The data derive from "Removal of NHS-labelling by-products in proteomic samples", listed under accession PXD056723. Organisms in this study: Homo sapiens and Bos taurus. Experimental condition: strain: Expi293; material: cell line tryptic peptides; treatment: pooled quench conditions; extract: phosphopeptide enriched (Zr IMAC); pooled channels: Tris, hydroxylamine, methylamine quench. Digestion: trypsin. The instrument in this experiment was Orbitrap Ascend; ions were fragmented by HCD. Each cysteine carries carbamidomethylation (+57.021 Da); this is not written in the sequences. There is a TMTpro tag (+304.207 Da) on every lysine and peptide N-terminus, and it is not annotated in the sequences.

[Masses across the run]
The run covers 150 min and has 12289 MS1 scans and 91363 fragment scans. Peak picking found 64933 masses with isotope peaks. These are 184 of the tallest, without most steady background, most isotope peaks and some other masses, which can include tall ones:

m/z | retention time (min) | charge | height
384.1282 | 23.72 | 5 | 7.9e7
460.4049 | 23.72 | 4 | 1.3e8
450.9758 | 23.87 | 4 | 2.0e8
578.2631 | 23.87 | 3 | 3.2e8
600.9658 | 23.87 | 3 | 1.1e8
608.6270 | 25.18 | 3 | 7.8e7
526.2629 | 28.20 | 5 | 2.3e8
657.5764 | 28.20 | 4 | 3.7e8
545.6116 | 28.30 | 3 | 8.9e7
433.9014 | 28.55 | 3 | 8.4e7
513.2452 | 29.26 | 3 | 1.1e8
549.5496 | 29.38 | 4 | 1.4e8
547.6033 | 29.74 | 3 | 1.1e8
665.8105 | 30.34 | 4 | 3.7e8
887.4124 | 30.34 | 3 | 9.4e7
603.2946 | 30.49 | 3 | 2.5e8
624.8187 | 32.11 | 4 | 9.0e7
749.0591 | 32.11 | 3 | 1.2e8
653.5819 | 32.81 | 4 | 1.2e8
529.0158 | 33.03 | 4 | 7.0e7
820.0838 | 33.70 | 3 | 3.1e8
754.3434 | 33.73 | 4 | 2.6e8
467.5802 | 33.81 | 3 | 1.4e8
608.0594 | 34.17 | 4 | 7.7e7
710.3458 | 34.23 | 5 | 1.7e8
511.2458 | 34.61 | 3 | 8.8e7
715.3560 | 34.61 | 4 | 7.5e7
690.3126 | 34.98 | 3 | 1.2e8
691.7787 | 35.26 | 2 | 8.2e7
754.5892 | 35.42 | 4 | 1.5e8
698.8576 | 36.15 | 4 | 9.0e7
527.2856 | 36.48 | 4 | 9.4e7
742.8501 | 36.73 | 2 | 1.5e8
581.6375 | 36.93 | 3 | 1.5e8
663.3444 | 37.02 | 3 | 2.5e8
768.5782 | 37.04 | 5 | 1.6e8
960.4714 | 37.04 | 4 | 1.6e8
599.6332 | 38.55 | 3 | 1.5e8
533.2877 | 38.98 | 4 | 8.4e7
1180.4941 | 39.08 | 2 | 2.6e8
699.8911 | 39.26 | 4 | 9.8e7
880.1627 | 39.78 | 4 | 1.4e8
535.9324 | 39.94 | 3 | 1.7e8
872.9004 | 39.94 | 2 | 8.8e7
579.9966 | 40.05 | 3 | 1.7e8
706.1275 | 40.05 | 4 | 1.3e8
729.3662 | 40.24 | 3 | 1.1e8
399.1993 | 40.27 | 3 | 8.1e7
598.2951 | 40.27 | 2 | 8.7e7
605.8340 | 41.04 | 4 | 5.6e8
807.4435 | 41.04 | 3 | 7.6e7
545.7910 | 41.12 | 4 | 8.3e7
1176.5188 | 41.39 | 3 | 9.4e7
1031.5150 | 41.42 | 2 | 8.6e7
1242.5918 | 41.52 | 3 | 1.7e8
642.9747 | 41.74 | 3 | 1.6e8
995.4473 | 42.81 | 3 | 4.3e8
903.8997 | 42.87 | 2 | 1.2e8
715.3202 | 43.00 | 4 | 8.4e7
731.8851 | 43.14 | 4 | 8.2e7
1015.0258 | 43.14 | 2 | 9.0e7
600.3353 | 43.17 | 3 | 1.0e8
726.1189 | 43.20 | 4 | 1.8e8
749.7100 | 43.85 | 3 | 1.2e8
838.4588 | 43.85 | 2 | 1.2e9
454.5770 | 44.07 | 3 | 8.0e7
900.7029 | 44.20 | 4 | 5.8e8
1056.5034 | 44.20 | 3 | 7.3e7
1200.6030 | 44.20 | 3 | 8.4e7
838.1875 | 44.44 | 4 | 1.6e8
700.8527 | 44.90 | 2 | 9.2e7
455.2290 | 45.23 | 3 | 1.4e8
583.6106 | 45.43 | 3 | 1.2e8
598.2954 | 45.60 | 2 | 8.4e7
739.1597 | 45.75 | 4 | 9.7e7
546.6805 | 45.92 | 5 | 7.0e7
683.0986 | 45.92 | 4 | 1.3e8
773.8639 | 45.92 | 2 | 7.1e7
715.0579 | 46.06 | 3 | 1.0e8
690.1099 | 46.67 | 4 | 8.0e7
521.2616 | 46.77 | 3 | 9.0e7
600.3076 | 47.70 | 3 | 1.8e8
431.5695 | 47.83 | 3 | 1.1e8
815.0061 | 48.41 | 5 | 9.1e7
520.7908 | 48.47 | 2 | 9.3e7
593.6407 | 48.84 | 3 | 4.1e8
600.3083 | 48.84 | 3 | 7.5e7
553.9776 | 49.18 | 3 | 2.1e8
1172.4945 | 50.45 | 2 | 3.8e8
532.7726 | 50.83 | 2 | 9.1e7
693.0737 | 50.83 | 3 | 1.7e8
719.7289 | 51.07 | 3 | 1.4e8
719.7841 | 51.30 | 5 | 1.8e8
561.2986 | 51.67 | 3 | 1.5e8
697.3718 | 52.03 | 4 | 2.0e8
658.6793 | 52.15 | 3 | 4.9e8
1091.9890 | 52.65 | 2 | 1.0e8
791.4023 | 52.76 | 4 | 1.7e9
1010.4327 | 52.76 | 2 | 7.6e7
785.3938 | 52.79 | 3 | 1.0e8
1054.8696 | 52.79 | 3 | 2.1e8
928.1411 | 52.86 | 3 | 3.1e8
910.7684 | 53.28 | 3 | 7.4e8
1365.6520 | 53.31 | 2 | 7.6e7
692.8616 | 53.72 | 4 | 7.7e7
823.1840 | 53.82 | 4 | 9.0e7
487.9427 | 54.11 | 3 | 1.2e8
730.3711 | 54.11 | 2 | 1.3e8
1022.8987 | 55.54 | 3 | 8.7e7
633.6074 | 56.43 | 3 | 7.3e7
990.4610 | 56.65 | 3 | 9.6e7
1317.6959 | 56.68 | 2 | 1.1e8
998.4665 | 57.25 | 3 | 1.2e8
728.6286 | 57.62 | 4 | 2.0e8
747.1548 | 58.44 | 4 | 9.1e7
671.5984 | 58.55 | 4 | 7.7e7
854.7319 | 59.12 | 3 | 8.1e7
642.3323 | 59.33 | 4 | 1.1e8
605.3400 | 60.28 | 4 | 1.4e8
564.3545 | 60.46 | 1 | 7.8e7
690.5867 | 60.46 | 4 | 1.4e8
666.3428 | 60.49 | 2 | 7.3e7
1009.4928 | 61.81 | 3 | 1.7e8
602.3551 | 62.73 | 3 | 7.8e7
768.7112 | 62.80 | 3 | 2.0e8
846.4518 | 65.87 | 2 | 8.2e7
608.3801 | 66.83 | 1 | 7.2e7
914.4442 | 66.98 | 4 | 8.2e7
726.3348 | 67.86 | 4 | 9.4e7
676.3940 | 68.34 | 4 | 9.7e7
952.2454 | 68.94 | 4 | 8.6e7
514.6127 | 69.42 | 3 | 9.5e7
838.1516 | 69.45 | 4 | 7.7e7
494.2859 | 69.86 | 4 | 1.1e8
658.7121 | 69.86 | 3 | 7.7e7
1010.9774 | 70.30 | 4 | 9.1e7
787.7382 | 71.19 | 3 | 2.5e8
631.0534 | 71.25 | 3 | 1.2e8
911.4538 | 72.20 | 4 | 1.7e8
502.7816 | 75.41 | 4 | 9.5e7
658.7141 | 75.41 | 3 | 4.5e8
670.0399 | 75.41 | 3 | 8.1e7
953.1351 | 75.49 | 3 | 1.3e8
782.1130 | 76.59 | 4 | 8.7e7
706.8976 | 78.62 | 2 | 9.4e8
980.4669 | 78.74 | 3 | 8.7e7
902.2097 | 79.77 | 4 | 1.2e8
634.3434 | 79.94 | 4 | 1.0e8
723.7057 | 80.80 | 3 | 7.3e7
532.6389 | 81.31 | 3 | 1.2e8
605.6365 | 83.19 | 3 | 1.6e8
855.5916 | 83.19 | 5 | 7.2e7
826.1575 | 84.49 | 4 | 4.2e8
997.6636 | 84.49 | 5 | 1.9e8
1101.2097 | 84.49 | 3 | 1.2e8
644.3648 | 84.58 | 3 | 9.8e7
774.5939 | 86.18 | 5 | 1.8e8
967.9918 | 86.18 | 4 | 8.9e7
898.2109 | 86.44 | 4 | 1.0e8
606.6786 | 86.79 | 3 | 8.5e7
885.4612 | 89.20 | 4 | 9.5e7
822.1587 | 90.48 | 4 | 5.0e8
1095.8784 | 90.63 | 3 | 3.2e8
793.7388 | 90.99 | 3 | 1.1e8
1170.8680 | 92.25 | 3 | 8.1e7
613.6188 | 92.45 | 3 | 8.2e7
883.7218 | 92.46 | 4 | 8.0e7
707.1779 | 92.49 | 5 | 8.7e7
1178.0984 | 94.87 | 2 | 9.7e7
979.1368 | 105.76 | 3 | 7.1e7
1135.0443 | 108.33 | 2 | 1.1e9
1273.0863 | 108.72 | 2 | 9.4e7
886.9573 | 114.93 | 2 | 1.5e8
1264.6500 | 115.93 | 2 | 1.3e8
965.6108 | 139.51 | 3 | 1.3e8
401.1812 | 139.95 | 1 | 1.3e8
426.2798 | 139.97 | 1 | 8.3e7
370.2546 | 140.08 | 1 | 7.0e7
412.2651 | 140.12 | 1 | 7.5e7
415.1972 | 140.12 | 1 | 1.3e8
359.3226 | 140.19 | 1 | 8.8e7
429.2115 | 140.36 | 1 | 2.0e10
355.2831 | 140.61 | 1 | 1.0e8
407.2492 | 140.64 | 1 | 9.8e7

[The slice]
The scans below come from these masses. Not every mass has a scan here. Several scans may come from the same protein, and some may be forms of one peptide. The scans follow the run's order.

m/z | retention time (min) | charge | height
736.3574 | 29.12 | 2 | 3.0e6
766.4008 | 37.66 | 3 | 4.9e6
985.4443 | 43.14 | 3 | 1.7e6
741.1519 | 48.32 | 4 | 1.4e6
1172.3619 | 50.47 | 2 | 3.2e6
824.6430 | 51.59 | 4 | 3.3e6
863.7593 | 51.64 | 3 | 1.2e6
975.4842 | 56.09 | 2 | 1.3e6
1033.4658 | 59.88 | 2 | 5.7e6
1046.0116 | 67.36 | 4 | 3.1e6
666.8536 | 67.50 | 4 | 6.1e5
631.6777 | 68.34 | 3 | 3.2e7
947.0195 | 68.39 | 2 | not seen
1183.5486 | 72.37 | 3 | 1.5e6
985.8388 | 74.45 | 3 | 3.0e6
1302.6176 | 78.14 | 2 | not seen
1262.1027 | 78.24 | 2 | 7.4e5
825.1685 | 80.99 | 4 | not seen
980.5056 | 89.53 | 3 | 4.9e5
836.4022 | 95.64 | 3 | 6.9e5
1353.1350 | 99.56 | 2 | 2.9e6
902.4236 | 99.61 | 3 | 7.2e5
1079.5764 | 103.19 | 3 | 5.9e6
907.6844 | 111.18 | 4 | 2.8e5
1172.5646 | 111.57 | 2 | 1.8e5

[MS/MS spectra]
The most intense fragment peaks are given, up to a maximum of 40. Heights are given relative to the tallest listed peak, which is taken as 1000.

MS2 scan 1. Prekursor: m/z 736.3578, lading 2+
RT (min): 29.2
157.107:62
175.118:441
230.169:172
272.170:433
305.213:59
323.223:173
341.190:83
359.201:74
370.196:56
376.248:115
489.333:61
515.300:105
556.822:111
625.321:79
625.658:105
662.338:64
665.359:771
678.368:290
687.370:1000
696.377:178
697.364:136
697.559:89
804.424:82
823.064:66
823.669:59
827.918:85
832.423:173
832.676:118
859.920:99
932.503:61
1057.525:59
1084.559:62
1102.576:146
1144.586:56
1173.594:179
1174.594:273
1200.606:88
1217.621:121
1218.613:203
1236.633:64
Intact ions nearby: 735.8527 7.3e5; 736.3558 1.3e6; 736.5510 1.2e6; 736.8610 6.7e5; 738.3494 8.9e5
Ion assignments: {"y1": 175.118, "y2": 272.170, "b1": 376.248, "b2": 489.333, "b7": 932.503, "y1-H2O": 157.107, "y3-H3PO4": 341.190, "b9-H3PO4": 1102.576, "p-H3PO4^2": 687.370, "whole tag": 305.213}
Peptide: AIGNNSATS(+79.97)PR (high, 90%) / AIGNNSAT(+79.97)SPR (very low, 5%)
Protein: TGF-beta-activated kinase 1 and MAP3K7-binding protein 2 (TAB2, Q9NYJ8)

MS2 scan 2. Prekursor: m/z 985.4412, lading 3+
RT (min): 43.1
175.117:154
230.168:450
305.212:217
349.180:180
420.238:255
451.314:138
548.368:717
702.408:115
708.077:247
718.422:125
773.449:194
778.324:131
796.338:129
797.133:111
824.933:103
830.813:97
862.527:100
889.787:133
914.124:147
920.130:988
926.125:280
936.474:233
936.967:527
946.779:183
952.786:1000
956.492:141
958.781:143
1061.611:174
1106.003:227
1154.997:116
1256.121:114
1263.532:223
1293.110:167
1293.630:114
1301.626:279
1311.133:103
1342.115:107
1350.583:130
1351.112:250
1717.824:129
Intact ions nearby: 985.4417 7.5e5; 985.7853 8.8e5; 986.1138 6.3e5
Ion assignments: {"y1": 451.314, "y2": 548.368, "y9^2": 824.933, "b1": 420.238, "y3-H2O^2": 349.180, "y8-H3PO4^2": 718.422, "b15-H3PO4^2": 1154.997, "p-H3PO4^3": 952.786, "whole tag": 305.212}
Peptide: DLES(+79.97)CSDDDNQGSKS(+79.97)PK (low, 60%) / DLESCS(+79.97)DDDNQGSKS(+79.97)PK (very low, 15%) / DLES(+79.97)CSDDDNQGS(+79.97)KSPK (very low, 10%)
Protein: G patch domain-containing protein 4 (GPATCH4, Q5T3I0)

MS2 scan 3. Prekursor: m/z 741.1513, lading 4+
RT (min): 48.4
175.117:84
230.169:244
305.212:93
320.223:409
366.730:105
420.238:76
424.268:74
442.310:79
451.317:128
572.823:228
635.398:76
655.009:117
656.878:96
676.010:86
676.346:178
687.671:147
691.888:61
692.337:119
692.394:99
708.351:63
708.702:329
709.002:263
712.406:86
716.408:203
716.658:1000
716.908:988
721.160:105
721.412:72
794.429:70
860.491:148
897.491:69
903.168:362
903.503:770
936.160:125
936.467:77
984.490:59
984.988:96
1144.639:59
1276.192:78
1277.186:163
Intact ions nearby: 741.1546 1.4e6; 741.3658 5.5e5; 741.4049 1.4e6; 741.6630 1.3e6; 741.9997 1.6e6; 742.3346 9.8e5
Ion assignments: {"y1": 451.317, "y2^2": 442.310, "b1": 420.238, "b4": 1144.639, "b4^2": 572.823, "y11-H3PO4^2": 860.491, "p-H3PO4^4": 716.658, "whole tag": 305.212, "p-H3PO4^4 iso1": 716.908}
Peptide: DKYEPAAVS(+79.97)EQGDKK (high, 90%)
Protein: Sodium/potassium-transporting ATPase subunit alpha-1 (ATP1A1, P05023)

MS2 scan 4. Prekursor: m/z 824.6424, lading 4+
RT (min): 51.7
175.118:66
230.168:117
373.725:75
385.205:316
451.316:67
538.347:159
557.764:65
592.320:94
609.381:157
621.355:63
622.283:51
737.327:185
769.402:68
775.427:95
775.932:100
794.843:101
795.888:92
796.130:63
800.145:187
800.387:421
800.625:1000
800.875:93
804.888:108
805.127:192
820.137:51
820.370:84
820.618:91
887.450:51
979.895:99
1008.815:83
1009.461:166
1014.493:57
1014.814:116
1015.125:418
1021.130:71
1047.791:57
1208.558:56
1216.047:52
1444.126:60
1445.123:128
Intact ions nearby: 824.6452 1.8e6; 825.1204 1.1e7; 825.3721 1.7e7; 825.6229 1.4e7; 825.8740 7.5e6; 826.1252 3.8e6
Ion assignments: {"y1": 451.316, "y2": 538.347, "y3": 609.381, "y4^2": 373.725, "y14^2": 887.450, "p-H3PO4^4": 800.145, "p-H2O^4": 820.137}
Peptide: TS(+79.97)SFTEQLDEGTPNRENASTHASK (very low, 25%) / TSS(+79.97)FTEQLDEGTPNRENASTHASK (very low, 15%) / T(+79.97)SSFTEQLDEGTPNRENASTHASK (very low, 5%)
Protein: a variant or close relative of Golgin subfamily A member 4 (GOLGA4, Q13439), if the peptide is right

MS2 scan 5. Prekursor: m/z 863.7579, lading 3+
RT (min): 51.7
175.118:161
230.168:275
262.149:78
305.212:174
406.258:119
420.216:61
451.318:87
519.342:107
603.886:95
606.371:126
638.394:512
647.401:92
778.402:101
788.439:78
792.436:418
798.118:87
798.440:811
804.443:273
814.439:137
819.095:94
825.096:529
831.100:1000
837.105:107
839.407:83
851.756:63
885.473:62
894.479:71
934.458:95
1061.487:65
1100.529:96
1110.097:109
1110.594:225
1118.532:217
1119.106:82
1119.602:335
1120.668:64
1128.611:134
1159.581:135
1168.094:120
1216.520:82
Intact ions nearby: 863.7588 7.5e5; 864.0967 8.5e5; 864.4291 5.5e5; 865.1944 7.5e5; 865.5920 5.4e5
Ion assignments: {"y1": 175.118, "y2": 262.149, "y4": 420.216, "y8": 778.402, "y12": 1216.520, "b1": 406.258, "b2": 519.342, "b3": 606.371, "b6^2": 603.886, "y10-H3PO4": 934.458, "y12-H3PO4": 1118.532, "b7-H3PO4^2": 638.394, "b10-NH3^2": 814.439, "p-H3PO4^3": 831.100, "whole tag": 305.212}
Peptide: TLSPAKS(+79.97)PSSS(+79.97)TGSIASSR (low, 55%) / TLSPAKS(+79.97)PSS(+79.97)STGSIASSR (very low, 30%) / TLSPAKS(+79.97)PS(+79.97)SSTGSIASSR (very low, 5%)
Protein: Disintegrin and metalloproteinase domain-containing protein 22 (ADAM22, Q9P0K1)

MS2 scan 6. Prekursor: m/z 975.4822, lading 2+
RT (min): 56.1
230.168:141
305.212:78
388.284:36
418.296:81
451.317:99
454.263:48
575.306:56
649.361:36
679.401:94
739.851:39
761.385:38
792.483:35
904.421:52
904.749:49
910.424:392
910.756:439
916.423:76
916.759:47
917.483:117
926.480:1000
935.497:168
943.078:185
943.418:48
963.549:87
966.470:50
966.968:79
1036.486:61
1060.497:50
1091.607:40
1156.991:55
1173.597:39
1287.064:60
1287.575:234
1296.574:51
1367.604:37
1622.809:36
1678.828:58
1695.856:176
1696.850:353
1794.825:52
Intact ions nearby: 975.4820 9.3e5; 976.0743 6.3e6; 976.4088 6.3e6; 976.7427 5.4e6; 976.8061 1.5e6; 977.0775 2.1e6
Ion assignments: {"y1": 451.317, "y4": 679.401, "y5": 792.483, "y7": 963.549, "y8": 1091.607, "b3-H3PO4": 575.306, "b4-H3PO4": 761.385, "b7-H3PO4": 1060.497, "b8-H3PO4": 1173.597, "b10-H2O": 1367.604, "p-H2O^2": 966.470, "p-NH3^2": 966.968, "whole tag": 305.212}
Peptide: SNS(+79.97)WQGNLGGNK (low, 50%) / S(+79.97)NSWQGNLGGNK (low, 40%)
Protein: Disintegrin and metalloproteinase domain-containing protein 22 (ADAM22, Q9P0K1)

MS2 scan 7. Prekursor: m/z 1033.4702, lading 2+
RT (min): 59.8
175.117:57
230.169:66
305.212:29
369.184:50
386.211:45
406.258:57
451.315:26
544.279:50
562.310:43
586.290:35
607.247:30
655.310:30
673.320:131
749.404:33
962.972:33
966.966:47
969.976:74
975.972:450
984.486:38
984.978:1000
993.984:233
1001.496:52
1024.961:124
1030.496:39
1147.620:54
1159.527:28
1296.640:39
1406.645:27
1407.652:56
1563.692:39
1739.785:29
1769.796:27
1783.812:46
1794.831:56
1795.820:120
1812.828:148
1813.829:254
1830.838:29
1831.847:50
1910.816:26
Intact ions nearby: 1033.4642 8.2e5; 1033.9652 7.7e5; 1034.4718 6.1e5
Ion assignments: {"y1": 175.117, "y3": 386.211, "y5": 544.279, "y6": 673.320, "y12": 1406.645, "b1": 406.258, "y3-NH3": 369.184, "y6-H2O": 655.310, "b3-H3PO4": 562.310, "whole tag": 305.212}
Peptide: TSS(+79.97)FTEQLDEGTPNR (low, 55%) / TS(+79.97)SFTEQLDEGTPNR (very low, 30%)
Protein: Golgin subfamily A member 4 (GOLGA4, Q13439)

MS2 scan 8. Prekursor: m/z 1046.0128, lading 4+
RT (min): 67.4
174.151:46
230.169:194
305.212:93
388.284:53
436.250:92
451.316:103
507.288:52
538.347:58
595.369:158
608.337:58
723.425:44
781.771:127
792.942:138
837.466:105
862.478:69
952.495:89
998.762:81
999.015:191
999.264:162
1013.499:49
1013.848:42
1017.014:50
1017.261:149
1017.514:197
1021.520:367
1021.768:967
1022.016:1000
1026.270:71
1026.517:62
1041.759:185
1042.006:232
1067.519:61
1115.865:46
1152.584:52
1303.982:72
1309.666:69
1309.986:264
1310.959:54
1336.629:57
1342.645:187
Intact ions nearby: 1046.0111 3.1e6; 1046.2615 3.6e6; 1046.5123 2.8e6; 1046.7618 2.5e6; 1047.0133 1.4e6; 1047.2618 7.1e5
Ion assignments: {"y1": 451.316, "y2": 538.347, "y3": 595.369, "y4": 723.425, "y5": 837.466, "y6": 952.495, "y7": 1067.519, "b1": 436.250, "b2": 507.288, "b3": 608.337, "b9": 1152.584, "b10^2": 792.942, "b14^3": 781.771, "b16^3": 862.478, "p-H3PO4^4": 1021.520, "p-NH3^4": 1041.759, "whole tag": 305.212, "p-H3PO4^4 iso1": 1021.768, "p-H3PO4^4 iso2": 1022.016, "p-NH3^4 iso1": 1042.006}
Peptide: MATLTSGGEKPNKDLES(+79.97)CSDDDNQGSK (low, 50%) / MATLTSGGEKPNKDLESCS(+79.97)DDDNQGSK (low, 45%)
Protein: G patch domain-containing protein 4 (GPATCH4, Q5T3I0)

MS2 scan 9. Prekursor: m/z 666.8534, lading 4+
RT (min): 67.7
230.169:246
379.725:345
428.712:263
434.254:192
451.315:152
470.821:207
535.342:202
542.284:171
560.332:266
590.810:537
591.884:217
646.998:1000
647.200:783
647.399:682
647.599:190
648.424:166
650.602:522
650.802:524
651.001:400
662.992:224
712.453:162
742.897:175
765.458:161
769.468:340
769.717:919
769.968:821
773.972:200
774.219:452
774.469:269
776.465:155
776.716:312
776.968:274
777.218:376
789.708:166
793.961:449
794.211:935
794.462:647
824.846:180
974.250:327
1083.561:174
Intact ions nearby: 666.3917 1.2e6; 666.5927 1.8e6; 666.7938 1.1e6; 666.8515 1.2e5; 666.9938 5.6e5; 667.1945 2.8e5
Ion assignments: {"y10": 1083.561, "y10^2": 542.284, "y11^2": 590.810, "b8^2": 742.897, "b5-H3PO4^2": 560.332}
Peptide: TPKDS(+79.97)PGIPPSAGAHQLFR (low, 55%)
Protein: Ribosomal protein S6 kinase alpha-1 (RPS6KA1, Q15418), if the peptide is right

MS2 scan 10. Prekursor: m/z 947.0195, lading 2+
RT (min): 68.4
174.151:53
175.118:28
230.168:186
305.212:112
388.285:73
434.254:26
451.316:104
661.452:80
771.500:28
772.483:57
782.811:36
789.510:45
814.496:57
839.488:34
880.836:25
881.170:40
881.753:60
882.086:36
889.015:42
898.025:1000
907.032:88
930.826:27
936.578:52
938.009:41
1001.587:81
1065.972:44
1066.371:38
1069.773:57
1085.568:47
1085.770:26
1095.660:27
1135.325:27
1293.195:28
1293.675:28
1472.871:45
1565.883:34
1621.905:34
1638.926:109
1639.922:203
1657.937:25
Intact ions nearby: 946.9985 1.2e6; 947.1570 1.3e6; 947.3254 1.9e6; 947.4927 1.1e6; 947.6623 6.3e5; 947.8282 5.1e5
Ion assignments: {"y1": 175.118, "y5": 936.578, "p-H3PO4^2": 898.025, "p-H2O^2": 938.009, "whole tag": 305.212}
Peptide: S(+79.97)LSLGDKEISR (very low, 35%) / SLS(+79.97)LGDKEISR (very low, 20%)
Protein: Synergin gamma (SYNRG, Q9UMZ2), if the peptide is right

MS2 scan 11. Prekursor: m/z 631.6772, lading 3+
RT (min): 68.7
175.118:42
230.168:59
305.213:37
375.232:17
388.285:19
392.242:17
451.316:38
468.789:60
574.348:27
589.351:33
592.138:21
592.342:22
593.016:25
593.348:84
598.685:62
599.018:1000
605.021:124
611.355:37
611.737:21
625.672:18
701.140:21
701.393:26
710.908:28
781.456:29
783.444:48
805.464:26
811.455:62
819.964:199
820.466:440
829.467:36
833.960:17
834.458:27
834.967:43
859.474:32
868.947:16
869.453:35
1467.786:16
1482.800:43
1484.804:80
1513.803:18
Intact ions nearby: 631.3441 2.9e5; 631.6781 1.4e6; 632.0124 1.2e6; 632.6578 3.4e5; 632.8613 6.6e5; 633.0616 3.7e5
Ion assignments: {"y1": 175.118, "y3": 375.232, "y5^2": 468.789, "y8^2": 611.355, "b1": 392.242, "b3-H3PO4": 574.348, "b6-H3PO4": 859.474, "b8-H3PO4^2": 710.908, "p-H3PO4^3": 599.018, "p-H2O^3": 625.672, "whole tag": 305.213}
Peptide: SLS(+79.97)LGDKEISR (high, 95%)
Protein: Synergin gamma (SYNRG, Q9UMZ2)

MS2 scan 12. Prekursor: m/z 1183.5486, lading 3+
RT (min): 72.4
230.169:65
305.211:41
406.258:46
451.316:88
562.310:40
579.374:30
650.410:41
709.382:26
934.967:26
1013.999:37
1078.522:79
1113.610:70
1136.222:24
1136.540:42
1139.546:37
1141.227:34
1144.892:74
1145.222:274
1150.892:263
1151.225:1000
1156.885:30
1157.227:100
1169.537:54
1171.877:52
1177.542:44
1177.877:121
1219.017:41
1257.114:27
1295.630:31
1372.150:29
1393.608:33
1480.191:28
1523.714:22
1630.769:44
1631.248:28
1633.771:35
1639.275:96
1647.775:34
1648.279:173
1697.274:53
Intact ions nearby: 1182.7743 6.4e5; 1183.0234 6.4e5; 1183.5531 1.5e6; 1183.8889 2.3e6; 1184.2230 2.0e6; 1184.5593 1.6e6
Ion assignments: {"y1": 451.316, "y2": 579.374, "y3": 650.410, "y7": 1113.610, "y14^2": 934.967, "y16^2": 1013.999, "y17^2": 1078.522, "b1": 406.258, "b9": 1393.608, "b3-H3PO4": 562.310, "b4-H3PO4": 709.382, "b9-H3PO4": 1295.630, "b19-H3PO4^2": 1169.537, "p-H3PO4^3": 1150.892, "p-H2O^3": 1177.542, "p-NH3^3": 1177.877, "whole tag": 305.211, "p-H3PO4^3 iso1": 1151.225}
Peptide: TSS(+79.97)FTEQLDEGTPNRESGDTQSFAQK (low, 50%) / TS(+79.97)SFTEQLDEGTPNRESGDTQSFAQK (very low, 30%) / TSSFT(+79.97)EQLDEGTPNRESGDTQSFAQK (very low, 10%)
Protein: Golgin subfamily A member 4 (GOLGA4, Q13439)

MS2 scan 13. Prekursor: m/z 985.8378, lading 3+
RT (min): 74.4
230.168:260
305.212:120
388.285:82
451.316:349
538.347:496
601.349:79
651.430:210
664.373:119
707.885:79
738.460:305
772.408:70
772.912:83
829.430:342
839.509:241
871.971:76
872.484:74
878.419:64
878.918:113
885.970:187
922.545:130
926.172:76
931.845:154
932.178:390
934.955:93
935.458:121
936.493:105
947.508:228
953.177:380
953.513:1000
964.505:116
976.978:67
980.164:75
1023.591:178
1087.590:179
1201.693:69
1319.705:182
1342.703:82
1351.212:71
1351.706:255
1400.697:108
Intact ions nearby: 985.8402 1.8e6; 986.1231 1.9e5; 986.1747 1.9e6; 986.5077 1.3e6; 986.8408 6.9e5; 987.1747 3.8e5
Ion assignments: {"y1": 451.316, "y2": 538.347, "y3": 651.430, "y4": 738.460, "y5": 839.509, "y7": 1087.590, "b5": 1201.693, "b5^2": 601.349, "b10^2": 878.419, "b11^2": 934.955, "y6-CH4SO": 922.545, "y7-CH4SO": 1023.591, "b7-H3PO4^2": 664.373, "b8-H3PO4^2": 707.885, "b9-H3PO4^2": 772.408, "b10-H3PO4^2": 829.430, "b11-H3PO4^2": 885.970, "b12-H3PO4^2": 936.493, "b12-NH3^2": 976.978, "p-H3PO4^3": 953.177, "p-CH4SO^3": 964.505, "p-NH3^3": 980.164, "whole tag": 305.212, "b9-H3PO4^2 iso1": 772.912, "b10^2 iso1": 878.918, "b11^2 iso1": 935.458, "p-H3PO4^3 iso1": 953.513}
Peptide: KETSFGS(+79.97)SENITM(+15.99)TSLSK (high, 90%) / KETSFGSS(+79.97)ENITM(+15.99)TSLSK (very low, 10%)
Protein: Synergin gamma (SYNRG, Q9UMZ2)

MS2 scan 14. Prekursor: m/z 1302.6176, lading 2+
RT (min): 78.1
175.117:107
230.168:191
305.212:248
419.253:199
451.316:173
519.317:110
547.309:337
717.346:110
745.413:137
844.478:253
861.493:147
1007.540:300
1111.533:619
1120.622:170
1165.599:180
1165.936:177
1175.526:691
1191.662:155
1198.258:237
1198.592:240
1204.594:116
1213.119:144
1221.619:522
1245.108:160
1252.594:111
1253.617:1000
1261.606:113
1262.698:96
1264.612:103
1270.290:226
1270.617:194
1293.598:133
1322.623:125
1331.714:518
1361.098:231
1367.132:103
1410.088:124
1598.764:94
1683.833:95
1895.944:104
Ion assignments: {"y1": 175.117, "y10": 1175.526, "b1": 419.253, "b2": 547.309, "b4": 745.413, "b5": 844.478, "b6": 1007.540, "b7": 1120.622, "b8": 1191.662, "b9": 1262.698, "y10-CH4SO": 1111.533, "b10-H3PO4": 1331.714, "a2": 519.317, "p-H3PO4^2": 1253.617, "p-CH4SO^2": 1270.617, "p-H2O^2": 1293.598, "whole tag": 305.212}
Peptide: NQPTVYIAAS(+79.97)PPNTDELM(+15.99)SR (very high, 98%)
Protein: TGF-beta-activated kinase 1 and MAP3K7-binding protein 2 (TAB2, Q9NYJ8)

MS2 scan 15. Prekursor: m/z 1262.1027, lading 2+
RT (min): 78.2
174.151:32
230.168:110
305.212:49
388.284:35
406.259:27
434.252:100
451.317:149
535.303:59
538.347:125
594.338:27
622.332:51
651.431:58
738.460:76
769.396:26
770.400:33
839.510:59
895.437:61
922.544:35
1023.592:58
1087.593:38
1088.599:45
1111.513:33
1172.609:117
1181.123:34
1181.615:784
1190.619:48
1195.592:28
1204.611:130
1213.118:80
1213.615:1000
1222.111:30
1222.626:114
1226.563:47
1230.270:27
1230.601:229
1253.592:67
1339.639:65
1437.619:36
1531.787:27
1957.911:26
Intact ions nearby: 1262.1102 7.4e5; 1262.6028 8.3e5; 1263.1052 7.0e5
Against scan 13, this peptide measures about 432.30 Da lighter. Recurring here: that scan's y1, y2, y3, y4, y5 and y7. Shifted by that mass: scan 13's b5 to 769.396 (b4 here).
Ion assignments: {"y1": 451.317, "y2": 538.347, "y3": 651.431, "y4": 738.460, "y5": 839.510, "y7": 1087.593, "b1": 434.252, "b2": 535.303, "b3": 622.332, "b4": 769.396, "y6-CH4SO": 922.544, "y7-CH4SO": 1023.592, "b6-H3PO4": 895.437, "b8-H3PO4": 1111.513, "a1": 406.259, "a3": 594.338, "p-H3PO4^2": 1213.118, "p-NH3^2": 1253.592, "whole tag": 305.212, "y7 iso1": 1088.599}
Peptide: ETSFGS(+79.97)SENITM(+15.99)TSLSK (moderate, 65%) / ETSFGSS(+79.97)ENITM(+15.99)TSLSK (very low, 30%)
Protein: Synergin gamma (SYNRG, Q9UMZ2)

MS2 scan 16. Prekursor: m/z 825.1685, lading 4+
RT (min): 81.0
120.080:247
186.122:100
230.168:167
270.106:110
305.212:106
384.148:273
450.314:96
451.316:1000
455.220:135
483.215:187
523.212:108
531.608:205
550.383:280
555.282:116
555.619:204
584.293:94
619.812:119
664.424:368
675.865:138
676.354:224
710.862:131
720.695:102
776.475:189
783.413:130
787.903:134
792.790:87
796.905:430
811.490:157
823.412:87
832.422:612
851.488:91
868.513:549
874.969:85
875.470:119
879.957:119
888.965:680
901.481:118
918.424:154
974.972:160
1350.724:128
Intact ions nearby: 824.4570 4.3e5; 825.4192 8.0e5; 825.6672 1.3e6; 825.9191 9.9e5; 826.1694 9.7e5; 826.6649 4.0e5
Ion assignments: nothing assigned
Peptide: none found

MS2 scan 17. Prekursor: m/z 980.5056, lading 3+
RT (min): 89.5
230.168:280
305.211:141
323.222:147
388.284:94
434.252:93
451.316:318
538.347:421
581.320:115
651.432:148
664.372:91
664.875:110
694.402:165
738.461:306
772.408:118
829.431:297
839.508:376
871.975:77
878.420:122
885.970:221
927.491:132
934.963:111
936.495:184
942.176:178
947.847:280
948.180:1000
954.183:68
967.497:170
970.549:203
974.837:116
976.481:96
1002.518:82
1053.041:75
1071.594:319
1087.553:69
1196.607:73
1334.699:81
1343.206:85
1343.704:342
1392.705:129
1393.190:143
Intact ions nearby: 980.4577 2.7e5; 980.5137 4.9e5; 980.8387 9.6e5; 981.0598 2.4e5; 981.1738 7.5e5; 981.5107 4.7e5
Compared with scan 13, the neutral mass is about 16.00 Da lighter. The peaks in common include that scan's b10^2, b11^2, y1, y2, y3, y4 and y5. Shifted by that mass: that scan's y7 to 1071.594.
Ion assignments: {"y1": 451.316, "y2": 538.347, "y3": 651.432, "y4": 738.461, "y5": 839.508, "y6": 970.549, "y7": 1071.594, "b10^2": 878.420, "b11^2": 934.963, "b7-H3PO4^2": 664.372, "b9-H3PO4^2": 772.408, "b10-H3PO4^2": 829.431, "b11-H3PO4^2": 885.970, "b12-H3PO4^2": 936.495, "b12-H2O^2": 976.481, "p-H3PO4^3": 947.847, "p-NH3^3": 974.837, "whole tag": 305.211, "b7-H3PO4^2 iso1": 664.875}
Peptide: KETSFGS(+79.97)SENITMTSLSK (low, 55%) / KETS(+79.97)FGSSENITMTSLSK (very low, 30%) / KET(+79.97)SFGSSENITMTSLSK (very low, 10%)
Protein: Synergin gamma (SYNRG, Q9UMZ2)

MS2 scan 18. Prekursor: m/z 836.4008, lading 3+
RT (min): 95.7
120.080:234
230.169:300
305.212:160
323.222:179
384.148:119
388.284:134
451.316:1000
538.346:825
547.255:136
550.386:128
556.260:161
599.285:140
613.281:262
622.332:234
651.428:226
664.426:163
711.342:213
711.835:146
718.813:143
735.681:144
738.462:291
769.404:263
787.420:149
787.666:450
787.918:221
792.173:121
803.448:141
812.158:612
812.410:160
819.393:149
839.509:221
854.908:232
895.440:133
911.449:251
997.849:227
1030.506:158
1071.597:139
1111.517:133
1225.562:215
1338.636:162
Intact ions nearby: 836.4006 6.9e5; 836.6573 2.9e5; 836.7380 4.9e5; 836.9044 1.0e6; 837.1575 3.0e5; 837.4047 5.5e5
Relative to scan 13, this peptide measures about 448.31 Da lighter. Shared peaks include that scan's y1, y2, y3, y4 and y5.
Ion assignments: {"y1": 451.316, "y2": 538.346, "y3": 651.428, "y4": 738.462, "y5": 839.509, "y7": 1071.597, "b3": 622.332, "b4": 769.404, "b6-H3PO4": 895.440, "b8-H3PO4": 1111.517, "b9-H3PO4": 1225.562, "b10-H3PO4": 1338.636, "imm F": 120.080, "whole tag": 305.212}
Peptide: ETSFGS(+79.97)SENITMTSLSK (low, 55%) / ETSFGSS(+79.97)ENITMTSLSK (low, 40%)
Protein: Synergin gamma (SYNRG, Q9UMZ2)

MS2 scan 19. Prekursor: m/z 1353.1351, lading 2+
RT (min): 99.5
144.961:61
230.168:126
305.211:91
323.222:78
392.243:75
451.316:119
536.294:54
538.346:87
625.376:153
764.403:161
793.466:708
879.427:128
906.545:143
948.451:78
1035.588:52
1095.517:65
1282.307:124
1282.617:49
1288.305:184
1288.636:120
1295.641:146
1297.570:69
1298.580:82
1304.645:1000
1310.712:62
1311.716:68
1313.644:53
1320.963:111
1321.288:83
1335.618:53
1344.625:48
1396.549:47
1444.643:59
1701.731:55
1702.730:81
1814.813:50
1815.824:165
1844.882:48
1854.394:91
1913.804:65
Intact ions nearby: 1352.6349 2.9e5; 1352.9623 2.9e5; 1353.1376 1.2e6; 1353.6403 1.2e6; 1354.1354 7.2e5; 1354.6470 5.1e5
Ion assignments: {"y1": 451.316, "y2": 538.346, "y3": 625.376, "y5": 793.466, "y6": 906.545, "y7": 1035.588, "y9": 1310.712, "b1": 392.243, "b3": 536.294, "b5": 764.403, "b6": 879.427, "b7-H3PO4": 948.451, "b8-H3PO4": 1095.517, "b10-H3PO4": 1297.570, "b11-H3PO4": 1444.643, "b13-H3PO4": 1701.731, "b14-H3PO4": 1814.813, "p-NH3^2": 1344.625, "whole tag": 305.211, "b10-H3PO4 iso1": 1298.580, "y9 iso1": 1311.716, "b13-H3PO4 iso1": 1702.730}
Peptide: SGSLDDS(+79.97)FSDFQELPASSK (moderate, 75%) / SGSLDDSFS(+79.97)DFQELPASSK (very low, 20%)
Protein: Synergin gamma (SYNRG, Q9UMZ2)

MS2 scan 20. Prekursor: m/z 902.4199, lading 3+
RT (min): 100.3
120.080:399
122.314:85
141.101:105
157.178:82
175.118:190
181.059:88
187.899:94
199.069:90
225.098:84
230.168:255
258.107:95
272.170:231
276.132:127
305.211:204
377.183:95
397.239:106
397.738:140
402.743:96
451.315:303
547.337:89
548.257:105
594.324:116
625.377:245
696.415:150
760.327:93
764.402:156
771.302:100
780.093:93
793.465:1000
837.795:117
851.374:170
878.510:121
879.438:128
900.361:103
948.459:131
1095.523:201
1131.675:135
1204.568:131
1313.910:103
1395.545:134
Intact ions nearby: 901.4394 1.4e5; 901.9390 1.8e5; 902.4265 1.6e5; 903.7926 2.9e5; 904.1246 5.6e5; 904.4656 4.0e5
Ion assignments: {"y1": 451.315, "y3": 625.377, "y4": 696.415, "y5": 793.465, "y5^2": 397.239, "b5": 764.402, "b10": 1395.545, "b8-H3PO4": 1095.523, "internal QE": 258.107, "internal FQ": 276.132, "imm F": 120.080, "whole tag": 305.211}
Peptide: SGSLDDS(+79.97)FSDFQELPASSK (high, 95%)
Protein: Synergin gamma (SYNRG, Q9UMZ2)

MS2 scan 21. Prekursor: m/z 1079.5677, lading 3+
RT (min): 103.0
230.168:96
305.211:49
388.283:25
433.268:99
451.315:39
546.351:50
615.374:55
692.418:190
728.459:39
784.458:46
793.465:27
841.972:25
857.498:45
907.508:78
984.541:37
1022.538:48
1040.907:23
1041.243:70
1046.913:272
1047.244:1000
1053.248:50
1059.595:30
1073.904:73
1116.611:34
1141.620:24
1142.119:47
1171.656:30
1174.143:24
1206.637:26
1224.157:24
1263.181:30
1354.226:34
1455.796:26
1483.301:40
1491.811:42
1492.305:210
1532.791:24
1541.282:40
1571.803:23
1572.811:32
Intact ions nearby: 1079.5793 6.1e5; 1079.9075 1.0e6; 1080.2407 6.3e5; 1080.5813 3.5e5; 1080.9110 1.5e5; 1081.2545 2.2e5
Ion assignments: {"y1": 451.315, "y4": 692.418, "y5": 793.465, "y6": 907.508, "y7": 1022.538, "y9^2": 784.458, "y10^2": 841.972, "y13^2": 984.541, "y17^2": 1141.620, "b1": 433.268, "b2": 546.351, "b3-H3PO4": 615.374, "b4-H3PO4": 728.459, "b5-H3PO4": 857.498, "b9-H3PO4": 1171.656, "b13-H3PO4": 1571.803, "b16-H3PO4^2": 1116.611, "b18-H3PO4^2": 1224.157, "p-H3PO4^3": 1046.913, "whole tag": 305.211, "y17^2 iso1": 1142.119, "b13-H3PO4 iso1": 1572.811}
Peptide: QLS(+79.97)LEGSGLGVEDLKDNTPSGK (very high, 98%)
Protein: Synergin gamma (SYNRG, Q9UMZ2)

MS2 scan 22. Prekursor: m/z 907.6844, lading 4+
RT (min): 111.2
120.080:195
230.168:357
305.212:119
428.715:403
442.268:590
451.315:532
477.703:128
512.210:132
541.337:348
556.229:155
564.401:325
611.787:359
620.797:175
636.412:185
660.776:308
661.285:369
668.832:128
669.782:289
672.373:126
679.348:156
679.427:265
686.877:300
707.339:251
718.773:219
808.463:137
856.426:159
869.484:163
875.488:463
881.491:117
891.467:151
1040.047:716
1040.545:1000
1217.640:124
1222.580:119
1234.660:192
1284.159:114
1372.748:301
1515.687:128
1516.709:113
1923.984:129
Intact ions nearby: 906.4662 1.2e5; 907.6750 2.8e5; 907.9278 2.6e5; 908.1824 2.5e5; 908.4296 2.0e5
Ion assignments: {"y1": 451.315, "y2": 564.401, "y3": 679.427, "y4": 808.463, "y10": 1372.748, "y10^2": 686.877, "y14^2": 891.467, "y17^2": 1040.047, "b1": 442.268, "b2": 541.337, "b3": 672.373, "b5^2": 477.703, "b9^2": 718.773, "b5-H3PO4": 856.426, "b5-H3PO4^2": 428.715, "b6-H3PO4^2": 512.210, "b9-H3PO4^2": 669.782, "whole tag": 305.212, "y17^2 iso1": 1040.545}
Peptide: HVMS(+79.97)DS(+79.97)SLDLPTVSGQHPPAADIEDLK (moderate, 80%) / HVMS(+79.97)DSS(+79.97)LDLPTVSGQHPPAADIEDLK (very low, 15%)
Protein: Synergin gamma (SYNRG, Q9UMZ2)

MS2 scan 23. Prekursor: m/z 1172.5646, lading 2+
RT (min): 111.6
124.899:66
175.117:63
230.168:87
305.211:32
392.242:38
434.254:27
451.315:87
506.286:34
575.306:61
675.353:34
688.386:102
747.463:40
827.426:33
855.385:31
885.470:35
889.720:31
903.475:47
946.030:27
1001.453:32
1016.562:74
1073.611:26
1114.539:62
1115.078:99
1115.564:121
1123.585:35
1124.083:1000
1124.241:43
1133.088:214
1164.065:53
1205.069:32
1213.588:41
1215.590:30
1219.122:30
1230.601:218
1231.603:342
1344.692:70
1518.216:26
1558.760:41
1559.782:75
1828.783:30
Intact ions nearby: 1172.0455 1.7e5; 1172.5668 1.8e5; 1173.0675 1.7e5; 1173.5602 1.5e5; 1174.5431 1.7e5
Ion assignments: {"y1": 175.117, "y5": 675.353, "y10": 1230.601, "y13": 1558.760, "b1": 392.242, "b2": 506.286, "b6": 1001.453, "b7": 1114.539, "y10-NH3": 1213.588, "y14-H2O^2": 827.426, "b3-H3PO4": 575.306, "b4-H3PO4": 688.386, "b5-H2O": 855.385, "b6-H3PO4": 903.475, "b7-H3PO4": 1016.562, "p-H3PO4^2": 1123.585, "p-NH3^2": 1164.065, "whole tag": 305.211}
Peptide: SNS(+79.97)ISQIPSLEEMQQLR (very high, 98%)
Protein: TGF-beta-activated kinase 1 and MAP3K7-binding protein 2 (TAB2, Q9NYJ8)

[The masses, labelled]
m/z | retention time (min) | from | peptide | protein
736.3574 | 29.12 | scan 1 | AIGNNSATS(+79.97)PR (site uncertain) | TAB2
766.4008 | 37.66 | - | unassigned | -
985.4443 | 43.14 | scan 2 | DLES(+79.97)CSDDDNQGSKS(+79.97)PK (site uncertain) | GPATCH4
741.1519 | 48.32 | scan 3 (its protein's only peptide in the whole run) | DKYEPAAVS(+79.97)EQGDKK | ATP1A1 (rests on one peptide)
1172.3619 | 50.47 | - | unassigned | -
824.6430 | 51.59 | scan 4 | TS(+79.97)SFTEQLDEGTPNRENASTHASK (only a guess) | a variant or close relative of GOLGA4, if the peptide is right
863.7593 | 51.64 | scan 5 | TLSPAKS(+79.97)PSSS(+79.97)TGSIASSR (site uncertain) | ADAM22
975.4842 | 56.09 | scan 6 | SNS(+79.97)WQGNLGGNK (site uncertain) | ADAM22
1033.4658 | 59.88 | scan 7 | TSS(+79.97)FTEQLDEGTPNR (site uncertain) | GOLGA4
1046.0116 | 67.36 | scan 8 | MATLTSGGEKPNKDLES(+79.97)CSDDDNQGSK (site uncertain) | GPATCH4
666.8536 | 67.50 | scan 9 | TPKDS(+79.97)PGIPPSAGAHQLFR (uncertain) | RPS6KA1, if the peptide is right
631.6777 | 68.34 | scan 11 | SLS(+79.97)LGDKEISR | SYNRG
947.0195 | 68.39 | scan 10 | S(+79.97)LSLGDKEISR (only a guess) | SYNRG, if the peptide is right
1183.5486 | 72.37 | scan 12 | TSS(+79.97)FTEQLDEGTPNRESGDTQSFAQK (site uncertain) | GOLGA4
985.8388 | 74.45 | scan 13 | KETSFGS(+79.97)SENITM(+15.99)TSLSK (site uncertain) | SYNRG
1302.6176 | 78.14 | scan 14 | NQPTVYIAAS(+79.97)PPNTDELM(+15.99)SR | TAB2
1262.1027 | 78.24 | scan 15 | ETSFGS(+79.97)SENITM(+15.99)TSLSK (site uncertain) | SYNRG
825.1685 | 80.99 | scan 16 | unassigned | -
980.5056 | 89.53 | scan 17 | KETSFGS(+79.97)SENITMTSLSK (site uncertain) | SYNRG
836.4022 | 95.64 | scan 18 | ETSFGS(+79.97)SENITMTSLSK (site uncertain) | SYNRG
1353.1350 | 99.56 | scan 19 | SGSLDDS(+79.97)FSDFQELPASSK (site uncertain) | SYNRG
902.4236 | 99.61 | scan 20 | SGSLDDS(+79.97)FSDFQELPASSK | SYNRG
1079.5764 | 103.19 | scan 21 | QLS(+79.97)LEGSGLGVEDLKDNTPSGK | SYNRG
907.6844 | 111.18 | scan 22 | HVMS(+79.97)DS(+79.97)SLDLPTVSGQHPPAADIEDLK (site uncertain) | SYNRG
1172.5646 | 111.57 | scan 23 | SNS(+79.97)ISQIPSLEEMQQLR | TAB2

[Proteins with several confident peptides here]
- Scans 1, 14 and 23: 3 peptides of TGF-beta-activated kinase 1 and MAP3K7-binding protein 2 (TAB2, Q9NYJ8). These scans cover residues 363-382, 442-452 and 580-596 of its 693 residues.
- Scans 2 and 8: 2 peptides of G patch domain-containing protein 4 (GPATCH4, Q5T3I0). These scans cover residues 112-141 of its 446 residues.
- Scans 5 and 6: 2 peptides of Disintegrin and metalloproteinase domain-containing protein 22 (ADAM22, Q9P0K1). These scans cover residues 832-843 and 860-878 of its 906 residues.
- Scans 7 and 12: 2 peptides of Golgin subfamily A member 4 (GOLGA4, Q13439). These scans cover residues 39-64 of its 2230 residues. Scan 4 may belong here too.
- Scans 11, 13, 15, 17, 18, 19, 20, 21 and 22: 6 peptides of Synergin gamma (SYNRG, Q9UMZ2). These scans cover residues 467-485, 750-771, 849-875, 929-946 and 1073-1083 of its 1314 residues. Scan 10 may belong here too.